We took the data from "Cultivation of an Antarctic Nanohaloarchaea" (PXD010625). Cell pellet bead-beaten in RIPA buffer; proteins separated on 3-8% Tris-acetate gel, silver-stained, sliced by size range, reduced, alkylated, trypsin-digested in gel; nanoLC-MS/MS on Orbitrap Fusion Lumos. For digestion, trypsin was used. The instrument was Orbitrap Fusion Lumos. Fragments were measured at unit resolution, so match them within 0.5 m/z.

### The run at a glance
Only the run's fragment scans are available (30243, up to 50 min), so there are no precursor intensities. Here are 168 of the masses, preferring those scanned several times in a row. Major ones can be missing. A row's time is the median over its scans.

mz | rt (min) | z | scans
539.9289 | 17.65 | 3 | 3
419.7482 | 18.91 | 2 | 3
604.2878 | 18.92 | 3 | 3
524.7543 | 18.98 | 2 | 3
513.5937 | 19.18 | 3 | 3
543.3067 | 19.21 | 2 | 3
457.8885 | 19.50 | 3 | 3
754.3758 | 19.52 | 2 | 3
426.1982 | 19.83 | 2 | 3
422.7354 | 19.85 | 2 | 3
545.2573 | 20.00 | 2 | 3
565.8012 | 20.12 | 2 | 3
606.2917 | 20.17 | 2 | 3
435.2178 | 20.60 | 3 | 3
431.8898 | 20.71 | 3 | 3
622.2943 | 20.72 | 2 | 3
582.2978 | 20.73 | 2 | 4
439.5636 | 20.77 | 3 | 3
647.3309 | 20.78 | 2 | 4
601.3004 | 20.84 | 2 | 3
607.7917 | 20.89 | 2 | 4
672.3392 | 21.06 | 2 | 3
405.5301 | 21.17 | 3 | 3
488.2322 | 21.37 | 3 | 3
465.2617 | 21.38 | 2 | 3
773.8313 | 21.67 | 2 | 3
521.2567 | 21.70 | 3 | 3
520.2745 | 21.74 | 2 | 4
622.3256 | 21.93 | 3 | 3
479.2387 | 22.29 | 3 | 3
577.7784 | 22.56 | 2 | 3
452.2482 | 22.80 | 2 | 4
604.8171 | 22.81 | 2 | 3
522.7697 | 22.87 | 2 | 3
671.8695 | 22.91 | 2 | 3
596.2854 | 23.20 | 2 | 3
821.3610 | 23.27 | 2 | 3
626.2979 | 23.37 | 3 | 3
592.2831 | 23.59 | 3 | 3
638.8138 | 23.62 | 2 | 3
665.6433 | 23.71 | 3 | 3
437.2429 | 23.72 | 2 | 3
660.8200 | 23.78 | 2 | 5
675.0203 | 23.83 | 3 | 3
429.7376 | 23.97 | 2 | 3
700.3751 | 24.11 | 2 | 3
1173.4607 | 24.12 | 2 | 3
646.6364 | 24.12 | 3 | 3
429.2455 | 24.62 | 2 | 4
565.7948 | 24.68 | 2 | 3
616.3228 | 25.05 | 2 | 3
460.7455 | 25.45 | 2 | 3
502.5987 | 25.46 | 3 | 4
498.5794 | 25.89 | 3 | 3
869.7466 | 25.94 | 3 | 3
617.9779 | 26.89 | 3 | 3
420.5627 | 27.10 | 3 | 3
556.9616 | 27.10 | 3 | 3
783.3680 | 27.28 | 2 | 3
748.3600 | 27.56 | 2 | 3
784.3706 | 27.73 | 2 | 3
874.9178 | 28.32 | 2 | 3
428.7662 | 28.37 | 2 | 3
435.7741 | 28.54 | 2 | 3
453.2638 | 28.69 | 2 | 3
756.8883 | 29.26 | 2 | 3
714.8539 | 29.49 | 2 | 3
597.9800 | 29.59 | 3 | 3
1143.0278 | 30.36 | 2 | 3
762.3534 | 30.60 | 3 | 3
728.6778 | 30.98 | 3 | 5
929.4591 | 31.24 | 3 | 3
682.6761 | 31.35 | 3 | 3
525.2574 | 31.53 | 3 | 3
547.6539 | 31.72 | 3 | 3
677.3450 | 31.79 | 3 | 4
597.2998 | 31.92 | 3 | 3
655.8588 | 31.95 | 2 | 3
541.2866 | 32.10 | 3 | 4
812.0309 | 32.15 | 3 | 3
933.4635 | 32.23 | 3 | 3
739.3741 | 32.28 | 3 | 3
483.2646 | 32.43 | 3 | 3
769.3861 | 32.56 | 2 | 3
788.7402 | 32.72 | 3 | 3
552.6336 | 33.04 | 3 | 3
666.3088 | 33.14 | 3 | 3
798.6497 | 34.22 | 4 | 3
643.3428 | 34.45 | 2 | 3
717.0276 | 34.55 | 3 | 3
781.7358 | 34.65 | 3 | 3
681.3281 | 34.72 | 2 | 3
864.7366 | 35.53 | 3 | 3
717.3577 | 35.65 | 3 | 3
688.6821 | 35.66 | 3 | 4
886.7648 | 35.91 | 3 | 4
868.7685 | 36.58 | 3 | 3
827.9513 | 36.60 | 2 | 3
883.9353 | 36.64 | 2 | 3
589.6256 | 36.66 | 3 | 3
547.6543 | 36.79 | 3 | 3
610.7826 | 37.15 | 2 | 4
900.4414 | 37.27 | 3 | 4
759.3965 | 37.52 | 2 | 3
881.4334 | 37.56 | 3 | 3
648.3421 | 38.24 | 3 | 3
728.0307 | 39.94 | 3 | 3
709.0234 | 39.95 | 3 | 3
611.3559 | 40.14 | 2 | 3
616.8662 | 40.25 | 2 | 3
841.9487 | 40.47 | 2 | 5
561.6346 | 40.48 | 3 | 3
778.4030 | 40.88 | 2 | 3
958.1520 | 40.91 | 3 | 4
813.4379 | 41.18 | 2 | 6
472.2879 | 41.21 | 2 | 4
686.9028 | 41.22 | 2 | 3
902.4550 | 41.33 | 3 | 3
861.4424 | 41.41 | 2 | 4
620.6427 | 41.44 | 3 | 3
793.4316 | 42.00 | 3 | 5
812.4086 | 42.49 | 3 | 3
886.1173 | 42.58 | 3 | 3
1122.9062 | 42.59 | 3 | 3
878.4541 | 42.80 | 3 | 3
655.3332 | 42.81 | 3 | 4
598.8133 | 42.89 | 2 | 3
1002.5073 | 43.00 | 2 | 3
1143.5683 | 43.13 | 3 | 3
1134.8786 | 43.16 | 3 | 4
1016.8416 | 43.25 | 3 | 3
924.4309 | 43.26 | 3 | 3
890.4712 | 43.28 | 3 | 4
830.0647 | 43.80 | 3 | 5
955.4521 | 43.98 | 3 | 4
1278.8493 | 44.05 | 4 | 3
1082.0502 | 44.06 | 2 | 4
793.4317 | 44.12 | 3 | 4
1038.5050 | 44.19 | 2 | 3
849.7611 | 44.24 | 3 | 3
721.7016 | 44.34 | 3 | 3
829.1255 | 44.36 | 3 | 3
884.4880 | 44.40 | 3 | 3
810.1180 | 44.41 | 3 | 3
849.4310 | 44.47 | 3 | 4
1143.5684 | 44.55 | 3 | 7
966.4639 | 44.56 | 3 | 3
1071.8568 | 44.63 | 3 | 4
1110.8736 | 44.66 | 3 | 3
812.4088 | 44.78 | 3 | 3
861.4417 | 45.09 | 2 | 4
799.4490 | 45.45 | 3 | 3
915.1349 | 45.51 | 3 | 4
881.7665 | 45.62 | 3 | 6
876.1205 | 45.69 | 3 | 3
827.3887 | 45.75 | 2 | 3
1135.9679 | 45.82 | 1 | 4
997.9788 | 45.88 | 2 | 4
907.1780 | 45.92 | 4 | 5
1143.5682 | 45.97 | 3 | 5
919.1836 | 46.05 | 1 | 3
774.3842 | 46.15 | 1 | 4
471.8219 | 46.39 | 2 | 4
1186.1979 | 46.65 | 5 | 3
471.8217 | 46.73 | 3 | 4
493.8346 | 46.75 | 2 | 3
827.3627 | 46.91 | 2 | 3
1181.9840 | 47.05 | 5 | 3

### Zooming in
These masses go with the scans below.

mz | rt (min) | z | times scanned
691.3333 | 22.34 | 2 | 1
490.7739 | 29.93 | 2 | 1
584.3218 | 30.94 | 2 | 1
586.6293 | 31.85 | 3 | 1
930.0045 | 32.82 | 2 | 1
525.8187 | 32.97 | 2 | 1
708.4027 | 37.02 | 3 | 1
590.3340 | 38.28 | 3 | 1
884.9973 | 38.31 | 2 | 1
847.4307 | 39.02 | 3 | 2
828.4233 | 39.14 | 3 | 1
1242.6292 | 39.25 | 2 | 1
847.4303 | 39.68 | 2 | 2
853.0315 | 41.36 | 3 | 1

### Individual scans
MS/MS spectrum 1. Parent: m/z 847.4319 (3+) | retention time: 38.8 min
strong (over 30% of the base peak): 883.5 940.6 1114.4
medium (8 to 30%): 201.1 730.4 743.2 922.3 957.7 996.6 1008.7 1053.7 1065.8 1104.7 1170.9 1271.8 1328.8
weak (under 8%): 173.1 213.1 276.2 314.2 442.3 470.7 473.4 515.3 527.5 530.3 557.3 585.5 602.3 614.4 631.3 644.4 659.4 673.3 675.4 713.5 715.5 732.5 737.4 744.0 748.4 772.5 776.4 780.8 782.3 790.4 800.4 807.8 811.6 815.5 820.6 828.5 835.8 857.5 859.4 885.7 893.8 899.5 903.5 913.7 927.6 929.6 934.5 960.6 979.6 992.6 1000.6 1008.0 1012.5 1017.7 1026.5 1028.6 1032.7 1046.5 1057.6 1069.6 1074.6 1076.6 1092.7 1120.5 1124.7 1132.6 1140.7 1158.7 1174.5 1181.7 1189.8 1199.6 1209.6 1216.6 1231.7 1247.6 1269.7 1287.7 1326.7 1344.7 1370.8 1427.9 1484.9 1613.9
Sequences that fit:
1. AELPDTAGD[Carbamidomethyl]WGVFKIPALESGGPR, probability 0.55
2. AELPDTAGDWGVFK[Carbamidomethyl]IPALESGGPR, probability 0.10
3. something unlisted, probability 0.35
Peak assignments for the leading candidate: 1114.4 -> y21++, 883.5 -> y9+, 1065.8 -> y20++, 922.3 -> y17++, 743.2 -> y21+++, 201.1 -> b2+, 957.7 -> y18++, 1271.8 -> y12+, 996.6 -> y10+, 1170.9 -> y22++, 1124.7 -> y11+, 1427.9 -> y14+, 979.6 -> y10-NH3+, 715.5 -> y7+, 314.2 -> b3+, 602.3 -> y6+, 173.1 -> a2+, 1269.7 -> b12+, 473.4 -> y5+, 1370.8 -> y13+, 1613.9 -> y15+

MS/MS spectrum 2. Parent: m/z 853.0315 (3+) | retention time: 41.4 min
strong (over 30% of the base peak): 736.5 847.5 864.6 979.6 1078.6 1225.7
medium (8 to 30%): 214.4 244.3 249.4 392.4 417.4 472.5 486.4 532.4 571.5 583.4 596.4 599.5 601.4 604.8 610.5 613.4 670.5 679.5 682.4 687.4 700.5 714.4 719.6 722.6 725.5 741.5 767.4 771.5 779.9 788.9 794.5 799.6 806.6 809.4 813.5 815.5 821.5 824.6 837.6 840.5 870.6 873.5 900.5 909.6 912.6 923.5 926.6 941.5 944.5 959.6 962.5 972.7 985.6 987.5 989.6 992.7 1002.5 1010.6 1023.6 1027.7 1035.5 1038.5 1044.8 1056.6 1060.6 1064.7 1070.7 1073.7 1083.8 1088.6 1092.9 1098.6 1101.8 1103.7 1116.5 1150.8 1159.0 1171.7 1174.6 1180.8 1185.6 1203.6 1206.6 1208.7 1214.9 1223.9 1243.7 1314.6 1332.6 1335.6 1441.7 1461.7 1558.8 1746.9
Sequences that fit:
1. YLDFADDFESEFVDQGFDQNR, probability 0.99
Peak assignments: 979.6 -> y8+, 736.5 -> y6+, 864.6 -> y7+, 1078.6 -> y9+, 1225.7 -> y10+, 1332.6 -> b11+, 679.5 -> y5+, 532.4 -> y4+, 840.5 -> b7+, 417.4 -> y3+, 1185.6 -> b10-H2O+, 1314.6 -> b11-H2O+, 962.5 -> y8-NH3+, 1116.5 -> b9+, 1203.6 -> b10+, 725.5 -> b6+, 1441.7 -> y12+, 1060.6 -> y9-H2O+, 613.4 -> y10++, 392.4 -> b3+, 1461.7 -> b12-H2O+, 959.6 -> a8+, 1088.6 -> a9+, 987.5 -> b8+, 1083.8 -> y18++, 610.5 -> b5+

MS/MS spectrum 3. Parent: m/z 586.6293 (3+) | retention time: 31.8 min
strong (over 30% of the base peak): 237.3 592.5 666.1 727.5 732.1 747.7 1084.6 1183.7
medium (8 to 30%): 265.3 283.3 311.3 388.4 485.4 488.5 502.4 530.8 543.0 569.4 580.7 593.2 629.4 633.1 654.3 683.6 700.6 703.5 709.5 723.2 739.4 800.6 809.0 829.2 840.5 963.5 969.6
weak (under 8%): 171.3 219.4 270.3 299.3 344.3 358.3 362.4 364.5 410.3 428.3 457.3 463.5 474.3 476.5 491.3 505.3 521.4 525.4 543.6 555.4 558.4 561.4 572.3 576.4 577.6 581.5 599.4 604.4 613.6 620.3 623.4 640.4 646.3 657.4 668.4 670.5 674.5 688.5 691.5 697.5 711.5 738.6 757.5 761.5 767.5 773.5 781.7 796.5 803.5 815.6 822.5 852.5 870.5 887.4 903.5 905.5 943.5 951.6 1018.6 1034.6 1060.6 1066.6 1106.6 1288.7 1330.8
Sequences that fit:
1. TYYFVDELPKNPSGK, probability 0.99
Peak assignments: 747.7 -> y13++, 727.5 -> y7+, 237.3 -> a2+, 666.1 -> y12++, 1084.6 -> y10+, 592.5 -> y11++, 1183.7 -> y11+, 840.5 -> y8+, 265.3 -> b2+, 543.0 -> y10++, 969.6 -> y9+, 388.4 -> y4+, 580.7 -> precursor-H2O+++, 502.4 -> y5+, 485.4 -> y9++, 829.2 -> y14++, 674.5 -> b5+, 822.5 -> y8-H2O+, 428.3 -> b3+, 364.5 -> y7++, 951.6 -> y9-H2O+, 1066.6 -> y10-H2O+, 1330.8 -> y12+

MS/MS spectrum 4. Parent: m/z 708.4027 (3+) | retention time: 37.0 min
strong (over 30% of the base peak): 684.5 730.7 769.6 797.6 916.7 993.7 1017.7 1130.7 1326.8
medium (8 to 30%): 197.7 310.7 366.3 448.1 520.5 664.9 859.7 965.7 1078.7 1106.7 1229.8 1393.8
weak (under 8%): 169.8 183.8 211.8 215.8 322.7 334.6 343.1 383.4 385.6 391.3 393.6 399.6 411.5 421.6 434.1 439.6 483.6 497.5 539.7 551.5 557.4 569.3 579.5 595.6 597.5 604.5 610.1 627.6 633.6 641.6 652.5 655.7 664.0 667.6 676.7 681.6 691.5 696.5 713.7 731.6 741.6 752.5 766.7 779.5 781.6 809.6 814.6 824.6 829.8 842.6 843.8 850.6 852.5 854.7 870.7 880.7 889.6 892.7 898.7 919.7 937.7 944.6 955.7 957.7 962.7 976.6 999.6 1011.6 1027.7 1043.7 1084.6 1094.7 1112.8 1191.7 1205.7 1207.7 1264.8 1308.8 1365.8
Sequences that fit:
1. IRDNQGIPVITGEPIVVFR, probability 0.99
Peak assignments: 797.6 -> b7+, 1017.7 -> y9+, 730.7 -> y6+, 916.7 -> y8+, 993.7 -> b9+, 1130.7 -> y10+, 1326.8 -> y12+, 769.6 -> a7+, 684.5 -> b6+, 1106.7 -> b10+, 1393.8 -> b13+, 859.7 -> y7+, 448.1 -> b8++, 520.5 -> y4+, 1229.8 -> y11+, 1078.7 -> a10+, 664.9 -> y18-H2O+++, 633.6 -> y5+, 497.5 -> b9++, 664.0 -> y12++, 731.6 -> y6+ isotope, 898.7 -> y8-H2O+, 604.5 -> b11++, 1264.8 -> b12+, 779.5 -> b7-H2O+, 1207.7 -> b11+

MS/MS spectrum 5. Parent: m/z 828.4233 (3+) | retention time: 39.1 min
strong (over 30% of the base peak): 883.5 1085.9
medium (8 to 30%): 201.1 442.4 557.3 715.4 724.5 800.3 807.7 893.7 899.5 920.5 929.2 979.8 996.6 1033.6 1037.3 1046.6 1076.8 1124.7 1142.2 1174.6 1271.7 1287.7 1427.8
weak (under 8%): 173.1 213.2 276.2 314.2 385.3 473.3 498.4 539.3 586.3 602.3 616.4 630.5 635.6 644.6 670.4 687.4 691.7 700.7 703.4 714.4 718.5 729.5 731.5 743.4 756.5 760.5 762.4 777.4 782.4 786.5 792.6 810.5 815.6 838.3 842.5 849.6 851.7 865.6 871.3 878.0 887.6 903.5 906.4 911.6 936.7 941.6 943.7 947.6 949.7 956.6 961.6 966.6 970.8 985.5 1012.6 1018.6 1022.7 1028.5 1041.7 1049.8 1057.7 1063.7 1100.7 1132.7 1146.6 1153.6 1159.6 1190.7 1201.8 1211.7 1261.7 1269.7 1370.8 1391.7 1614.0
Sequences that fit:
1. AELPDTAGDWGVFKIPALESGGPR, probability 0.99
Peak assignments: 1085.9 -> y21++, 883.5 -> y9+, 1037.3 -> y20++, 979.8 -> y19++, 1271.7 -> y12+, 996.6 -> y10+, 893.7 -> y17++, 929.2 -> y18++, 201.1 -> b2+, 724.5 -> y21+++, 807.7 -> y15++, 1124.7 -> y11+, 1427.8 -> y14+, 1076.8 -> y21-H2O++, 1142.2 -> y22++, 442.4 -> y9++, 715.4 -> y7+, 557.3 -> b11++, 1614.0 -> y15+, 786.5 -> y8+, 314.2 -> b3+, 941.6 -> b18++, 173.1 -> a2+, 473.3 -> y5+, 602.3 -> y6+, 1370.8 -> y13+, 714.4 -> y14++, 849.6 -> b16++

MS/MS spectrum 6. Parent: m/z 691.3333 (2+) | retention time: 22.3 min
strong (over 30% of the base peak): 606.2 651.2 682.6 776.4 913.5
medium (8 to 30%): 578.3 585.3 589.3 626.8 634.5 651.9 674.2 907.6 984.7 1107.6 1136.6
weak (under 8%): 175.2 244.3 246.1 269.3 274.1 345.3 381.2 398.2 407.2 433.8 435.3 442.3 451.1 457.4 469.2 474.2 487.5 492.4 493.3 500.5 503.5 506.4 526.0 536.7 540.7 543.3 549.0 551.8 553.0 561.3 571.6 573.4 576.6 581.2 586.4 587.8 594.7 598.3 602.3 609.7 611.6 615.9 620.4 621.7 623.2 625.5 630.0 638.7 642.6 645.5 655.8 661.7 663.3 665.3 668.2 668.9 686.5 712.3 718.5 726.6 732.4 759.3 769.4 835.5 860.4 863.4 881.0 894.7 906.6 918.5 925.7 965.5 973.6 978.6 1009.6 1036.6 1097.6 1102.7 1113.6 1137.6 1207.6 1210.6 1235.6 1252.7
Sequences that fit:
1. NGPEAHPGANYVR, probability 0.99
Peak assignments: 776.4 -> y7+, 606.2 -> b6+ or y11++, 682.6 -> precursor-H2O++, 913.5 -> y8+, 634.5 -> y12++, 578.3 -> a6+, 984.7 -> y9+, 589.3 -> b6-NH3+, 1210.6 -> y11+, 1207.6 -> b12+, 1113.6 -> y10+, 175.2 -> y1+, 381.2 -> b4-NH3+, 469.2 -> b5+, 274.1 -> y2+, 398.2 -> b4+, 451.1 -> b5-H2O+, 269.3 -> b3+

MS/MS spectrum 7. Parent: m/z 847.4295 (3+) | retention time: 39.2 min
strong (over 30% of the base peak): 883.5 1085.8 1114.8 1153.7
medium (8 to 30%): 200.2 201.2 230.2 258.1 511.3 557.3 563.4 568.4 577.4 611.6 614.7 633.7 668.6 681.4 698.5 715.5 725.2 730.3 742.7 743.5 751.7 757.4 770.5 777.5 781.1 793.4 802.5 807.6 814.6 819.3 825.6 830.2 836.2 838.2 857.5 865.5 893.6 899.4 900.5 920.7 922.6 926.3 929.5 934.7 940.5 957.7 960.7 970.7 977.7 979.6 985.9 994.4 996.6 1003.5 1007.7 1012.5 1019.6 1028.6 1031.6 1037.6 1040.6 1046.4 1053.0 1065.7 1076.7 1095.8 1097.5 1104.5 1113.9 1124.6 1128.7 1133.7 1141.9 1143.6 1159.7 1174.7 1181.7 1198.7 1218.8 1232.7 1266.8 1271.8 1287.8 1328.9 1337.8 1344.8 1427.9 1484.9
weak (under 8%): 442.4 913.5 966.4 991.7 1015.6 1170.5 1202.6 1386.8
Sequences that fit:
1. AE[Carbamidomethyl]LPDTAGDWGVFKIPALESGGPR, probability 0.25
2. [Carbamidomethyl]-AELPDTAGDWGVFKIPALESGGPR, probability 0.25
3. AELPDTAGD[Carbamidomethyl]WGVFKIPALESGGPR, probability 0.10
4. AELPDTAGDWGVFK[Carbamidomethyl]IPALESGGPR, probability 0.05
5. something unlisted, probability 0.35
Peak assignments for the leading candidate: 883.5 -> y9+, 1085.8 -> y21++, 996.6 -> y10+, 1271.8 -> y12+, 807.6 -> y15++, 1124.6 -> y11+, 979.6 -> y19++ or y10-NH3+, 1427.9 -> y14+, 258.1 -> b2+, 715.5 -> y7+, 230.2 -> a2+, 893.6 -> y17++, 913.5 -> b17++, 442.4 -> y9++, 1170.5 -> b11+

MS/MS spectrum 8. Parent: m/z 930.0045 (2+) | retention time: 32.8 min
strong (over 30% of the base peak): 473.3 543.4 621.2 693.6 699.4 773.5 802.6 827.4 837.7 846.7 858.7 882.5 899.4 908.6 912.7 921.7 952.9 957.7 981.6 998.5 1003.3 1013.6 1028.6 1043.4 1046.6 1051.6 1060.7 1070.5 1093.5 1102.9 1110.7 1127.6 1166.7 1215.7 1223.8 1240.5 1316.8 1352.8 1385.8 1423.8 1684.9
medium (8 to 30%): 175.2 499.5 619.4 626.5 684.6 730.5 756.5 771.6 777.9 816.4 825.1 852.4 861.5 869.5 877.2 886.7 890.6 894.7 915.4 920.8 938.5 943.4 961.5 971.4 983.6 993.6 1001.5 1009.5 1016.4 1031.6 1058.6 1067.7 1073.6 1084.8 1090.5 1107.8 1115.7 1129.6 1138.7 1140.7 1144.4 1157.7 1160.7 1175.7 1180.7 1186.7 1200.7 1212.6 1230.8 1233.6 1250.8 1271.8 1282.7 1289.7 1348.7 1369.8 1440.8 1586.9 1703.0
Sequences that fit:
1. AALYAELEVAERPAVTR, probability 0.99
Peak assignments: 1316.8 -> b12+, 543.4 -> y5+, 998.5 -> y9+, 1684.9 -> b16+, 621.2 -> y11++, 699.4 -> y6+, 1127.6 -> y10+, 1240.5 -> y11+, 899.4 -> y8+, 802.6 -> y14++, 1013.6 -> b10-H2O+, 894.7 -> y16++, 861.5 -> b8+, 1440.8 -> y13+, 619.4 -> b6+, 1031.6 -> b10+, 175.2 -> y1+, 1369.8 -> y12+, 1586.9 -> y14-NH3+, 1160.7 -> b11+

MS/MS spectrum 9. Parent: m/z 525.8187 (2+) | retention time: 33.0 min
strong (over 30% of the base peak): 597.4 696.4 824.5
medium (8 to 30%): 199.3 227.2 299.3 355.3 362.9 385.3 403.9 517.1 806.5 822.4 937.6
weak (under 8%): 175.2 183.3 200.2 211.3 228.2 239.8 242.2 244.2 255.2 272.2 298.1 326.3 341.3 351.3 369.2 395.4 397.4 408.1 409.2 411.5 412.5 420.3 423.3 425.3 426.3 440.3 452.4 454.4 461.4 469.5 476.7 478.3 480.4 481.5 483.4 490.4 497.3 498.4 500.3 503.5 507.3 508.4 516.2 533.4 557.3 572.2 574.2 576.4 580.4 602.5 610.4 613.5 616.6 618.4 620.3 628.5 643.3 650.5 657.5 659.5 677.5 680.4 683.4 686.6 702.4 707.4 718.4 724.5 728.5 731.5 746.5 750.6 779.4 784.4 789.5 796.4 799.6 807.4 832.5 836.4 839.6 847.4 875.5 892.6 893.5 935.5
Sequences that fit:
1. ILQVPDIPR, probability 0.99
Peak assignments: 597.4 -> y5+, 824.5 -> y7+, 696.4 -> y6+, 355.3 -> b3+, 385.3 -> y3+, 199.3 -> a2+, 806.5 -> y7-H2O+, 299.3 -> y5++, 227.2 -> b2+, 403.9 -> y7-H2O++, 937.6 -> y8+, 517.1 -> precursor-H2O++, 454.4 -> b4+, 426.3 -> a4+, 272.2 -> y2+, 500.3 -> y4+, 779.4 -> b7+, 175.2 -> y1+, 580.4 -> y5-NH3+

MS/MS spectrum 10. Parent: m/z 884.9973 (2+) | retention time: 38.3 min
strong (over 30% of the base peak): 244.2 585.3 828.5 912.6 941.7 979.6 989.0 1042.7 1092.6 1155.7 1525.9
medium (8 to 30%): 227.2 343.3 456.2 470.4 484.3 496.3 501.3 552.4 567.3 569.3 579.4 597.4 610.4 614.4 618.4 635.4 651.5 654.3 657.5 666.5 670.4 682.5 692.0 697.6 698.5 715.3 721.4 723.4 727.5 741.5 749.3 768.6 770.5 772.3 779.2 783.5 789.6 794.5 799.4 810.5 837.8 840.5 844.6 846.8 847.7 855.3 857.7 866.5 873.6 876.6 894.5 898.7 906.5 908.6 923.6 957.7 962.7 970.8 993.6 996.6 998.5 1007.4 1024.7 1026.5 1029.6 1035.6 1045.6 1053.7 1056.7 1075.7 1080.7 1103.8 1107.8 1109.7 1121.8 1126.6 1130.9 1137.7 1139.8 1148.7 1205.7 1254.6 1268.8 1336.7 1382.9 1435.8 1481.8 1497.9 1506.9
Sequences that fit:
1. ASLDNILTIPLMKDPK, probability 0.99
Peak assignments: 1155.7 -> y10+, 828.5 -> y7+ or b8+, 1042.7 -> y9+, 1525.9 -> b14+, 244.2 -> y2+ or a3+, 941.7 -> y8+, 810.5 -> b8-H2O+, 923.6 -> b9-H2O+ or y8-H2O+, 614.4 -> b6+, 1137.7 -> y10-H2O+, 597.4 -> b6-NH3+, 501.3 -> b5+, 484.3 -> b5-NH3+, 1268.8 -> y11+, 1382.9 -> y12+, 692.0 -> y12++, 1497.9 -> y13+, 227.2 -> y2-NH3+, 1024.7 -> y9-H2O+, 727.5 -> b7+, 470.4 -> y4-NH3+, 618.4 -> y5+

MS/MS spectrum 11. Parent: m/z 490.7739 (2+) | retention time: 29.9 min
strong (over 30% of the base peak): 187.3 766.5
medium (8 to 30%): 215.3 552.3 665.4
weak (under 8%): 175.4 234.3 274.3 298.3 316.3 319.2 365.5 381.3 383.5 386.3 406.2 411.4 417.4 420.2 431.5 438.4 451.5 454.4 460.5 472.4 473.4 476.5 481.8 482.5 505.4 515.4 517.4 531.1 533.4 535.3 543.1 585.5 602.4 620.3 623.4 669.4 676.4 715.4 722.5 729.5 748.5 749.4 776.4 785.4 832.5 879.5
Sequences that fit:
1. TITINGFSK, probability 0.99
Peak assignments: 766.5 -> y7+, 187.3 -> a2+, 552.3 -> y5+, 665.4 -> y6+, 215.3 -> b2+, 481.8 -> precursor-H2O++, 438.4 -> y4+, 729.5 -> b7-H2O+, 748.5 -> y7-H2O+, 535.3 -> y5-NH3+, 316.3 -> b3+, 515.4 -> a5+, 234.3 -> y2+, 879.5 -> y8+

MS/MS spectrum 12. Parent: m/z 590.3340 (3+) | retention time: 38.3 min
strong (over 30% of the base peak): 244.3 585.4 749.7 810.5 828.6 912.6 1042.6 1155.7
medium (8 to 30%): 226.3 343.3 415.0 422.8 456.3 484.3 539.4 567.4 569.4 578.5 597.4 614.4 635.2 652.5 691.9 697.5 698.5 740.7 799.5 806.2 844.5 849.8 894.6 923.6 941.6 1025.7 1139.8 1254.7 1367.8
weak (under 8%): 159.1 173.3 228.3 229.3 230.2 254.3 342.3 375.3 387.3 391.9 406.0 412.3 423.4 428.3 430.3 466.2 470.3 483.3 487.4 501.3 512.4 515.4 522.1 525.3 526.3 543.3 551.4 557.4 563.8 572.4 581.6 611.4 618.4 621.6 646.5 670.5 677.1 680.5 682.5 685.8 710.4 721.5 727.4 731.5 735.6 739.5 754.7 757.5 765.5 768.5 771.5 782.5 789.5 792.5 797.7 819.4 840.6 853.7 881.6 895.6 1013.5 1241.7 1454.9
Same neutral mass as scan 10, in a different charge state and at about the same time. The peaks in common include scan 10's b5+, b6+, b7+, y5+, y9+, y10+ and y12++.
Sequences that fit:
1. ASLDNILTIPLMKDPK, probability 0.99
Peak assignments: 828.6 -> y7+, 244.3 -> y2+ or a3+, 1042.6 -> y9+, 1155.7 -> y10+, 749.7 -> y13++, 810.5 -> b8-H2O+ or y7-H2O+, 923.6 -> b9-H2O+ or y8-H2O+, 806.2 -> y14++, 941.6 -> y8+ or b9+, 849.8 -> y15++, 578.5 -> y10++, 691.9 -> y12++, 415.0 -> b8++ or y7++, 569.4 -> y10-H2O++, 1025.7 -> y9-NH3+, 614.4 -> b6+, 597.4 -> b6-NH3+, 635.2 -> y11++, 740.7 -> y13-H2O++, 484.3 -> b5-NH3+, 226.3 -> y2-H2O+, 470.3 -> y4-NH3+, 254.3 -> b3-H2O+, 159.1 -> b2+, 618.4 -> y5+, 731.5 -> y6+, 710.4 -> b7-NH3+, 522.1 -> y9++, 501.3 -> b5+, 483.3 -> b5-H2O+, 387.3 -> b4+, 487.4 -> y4+, 727.4 -> b7+

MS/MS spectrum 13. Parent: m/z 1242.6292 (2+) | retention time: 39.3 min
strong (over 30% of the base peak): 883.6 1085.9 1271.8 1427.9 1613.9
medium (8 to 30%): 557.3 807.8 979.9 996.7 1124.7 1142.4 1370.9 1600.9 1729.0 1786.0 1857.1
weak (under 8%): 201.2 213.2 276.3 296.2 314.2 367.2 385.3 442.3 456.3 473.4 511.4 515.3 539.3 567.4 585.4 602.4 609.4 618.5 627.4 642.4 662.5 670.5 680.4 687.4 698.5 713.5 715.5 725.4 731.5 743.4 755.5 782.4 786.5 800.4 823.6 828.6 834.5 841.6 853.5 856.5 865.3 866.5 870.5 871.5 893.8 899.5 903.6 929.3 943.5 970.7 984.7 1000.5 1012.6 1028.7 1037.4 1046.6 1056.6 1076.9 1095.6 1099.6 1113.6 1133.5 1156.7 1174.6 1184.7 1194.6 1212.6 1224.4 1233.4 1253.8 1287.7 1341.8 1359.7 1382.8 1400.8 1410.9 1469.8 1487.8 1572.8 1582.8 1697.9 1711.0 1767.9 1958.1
Sequences that fit:
1. AELPDTAGDWGVFKIPALESGGPR with an M+1 precursor, probability 0.99
Peak assignments: 883.6 -> y9+, 1271.8 -> y12+, 1085.9 -> y21++, 1427.9 -> y14+, 1613.9 -> y15+, 996.7 -> y10+, 1786.0 -> y17+, 1124.7 -> y11+, 1600.9 -> b15+, 979.9 -> y19++, 1142.4 -> y22++, 1370.9 -> y13+, 1857.1 -> y18+, 807.8 -> y15++, 1729.0 -> y16+, 473.4 -> y5+, 1212.6 -> b12+, 1233.4 -> precursor-H2O++, 1582.8 -> b15-H2O+, 715.5 -> y7+, 870.5 -> b9+, 314.2 -> b3+, 893.8 -> y17++, 1113.6 -> b11+, 670.5 -> a7+, 1958.1 -> y19+, 1487.8 -> b14+, 602.4 -> y6+, 866.5 -> y9-NH3+, 1056.6 -> b10+, 929.3 -> y18++, 1359.7 -> b13+, 1572.8 -> a15+, 786.5 -> y8+, 585.4 -> y6-NH3+, 1194.6 -> b12-H2O+, 201.2 -> b2+, 1767.9 -> y17-H2O+, 871.5 -> b9+ isotope, 1697.9 -> b16+

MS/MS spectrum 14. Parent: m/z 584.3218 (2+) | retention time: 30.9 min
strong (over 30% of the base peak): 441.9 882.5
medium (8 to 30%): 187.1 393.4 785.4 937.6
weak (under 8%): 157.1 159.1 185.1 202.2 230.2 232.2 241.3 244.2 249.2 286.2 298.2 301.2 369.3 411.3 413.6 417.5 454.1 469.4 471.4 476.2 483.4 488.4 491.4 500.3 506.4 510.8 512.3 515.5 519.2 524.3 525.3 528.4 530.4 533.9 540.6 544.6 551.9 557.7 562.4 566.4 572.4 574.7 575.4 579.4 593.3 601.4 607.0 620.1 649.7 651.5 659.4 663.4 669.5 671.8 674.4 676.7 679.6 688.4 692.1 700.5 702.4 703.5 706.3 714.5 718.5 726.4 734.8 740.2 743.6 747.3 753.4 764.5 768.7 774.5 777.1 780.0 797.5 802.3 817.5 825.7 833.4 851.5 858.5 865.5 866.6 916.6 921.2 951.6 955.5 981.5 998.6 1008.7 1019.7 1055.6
Sequences that fit:
1. SVVPPLVEDGR, probability 0.99
Peak assignments: 441.9 -> y8++, 882.5 -> y8+, 785.4 -> y7+, 187.1 -> b2+, 393.4 -> y7++, 981.5 -> y9+, 232.2 -> y2+, 688.4 -> y6+, 159.1 -> a2+, 865.5 -> y8-NH3+, 286.2 -> b3+, 674.4 -> b7-H2O+, 476.2 -> y4+, 157.1 -> y1-H2O+, 593.3 -> b6+

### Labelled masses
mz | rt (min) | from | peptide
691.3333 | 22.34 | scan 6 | NGPEAHPGANYVR
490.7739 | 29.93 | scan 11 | TITINGFSK
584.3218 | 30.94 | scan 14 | SVVPPLVEDGR
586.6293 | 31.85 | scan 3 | TYYFVDELPKNPSGK
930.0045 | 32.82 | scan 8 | AALYAELEVAERPAVTR
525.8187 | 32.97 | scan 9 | ILQVPDIPR
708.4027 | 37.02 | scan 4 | IRDNQGIPVITGEPIVVFR
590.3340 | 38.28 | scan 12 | ASLDNILTIPLMKDPK
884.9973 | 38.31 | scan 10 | ASLDNILTIPLMKDPK
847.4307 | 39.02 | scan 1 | AELPDTAGD[Carbamidomethyl]WGVFKIPALESGGPR (uncertain)
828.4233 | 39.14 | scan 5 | AELPDTAGDWGVFKIPALESGGPR
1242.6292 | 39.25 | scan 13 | AELPDTAGDWGVFKIPALESGGPR with an M+1 precursor
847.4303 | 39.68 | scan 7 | AE[Carbamidomethyl]LPDTAGDWGVFKIPALESGGPR (only a guess)
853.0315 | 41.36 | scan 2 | YLDFADDFESEFVDQGFDQNR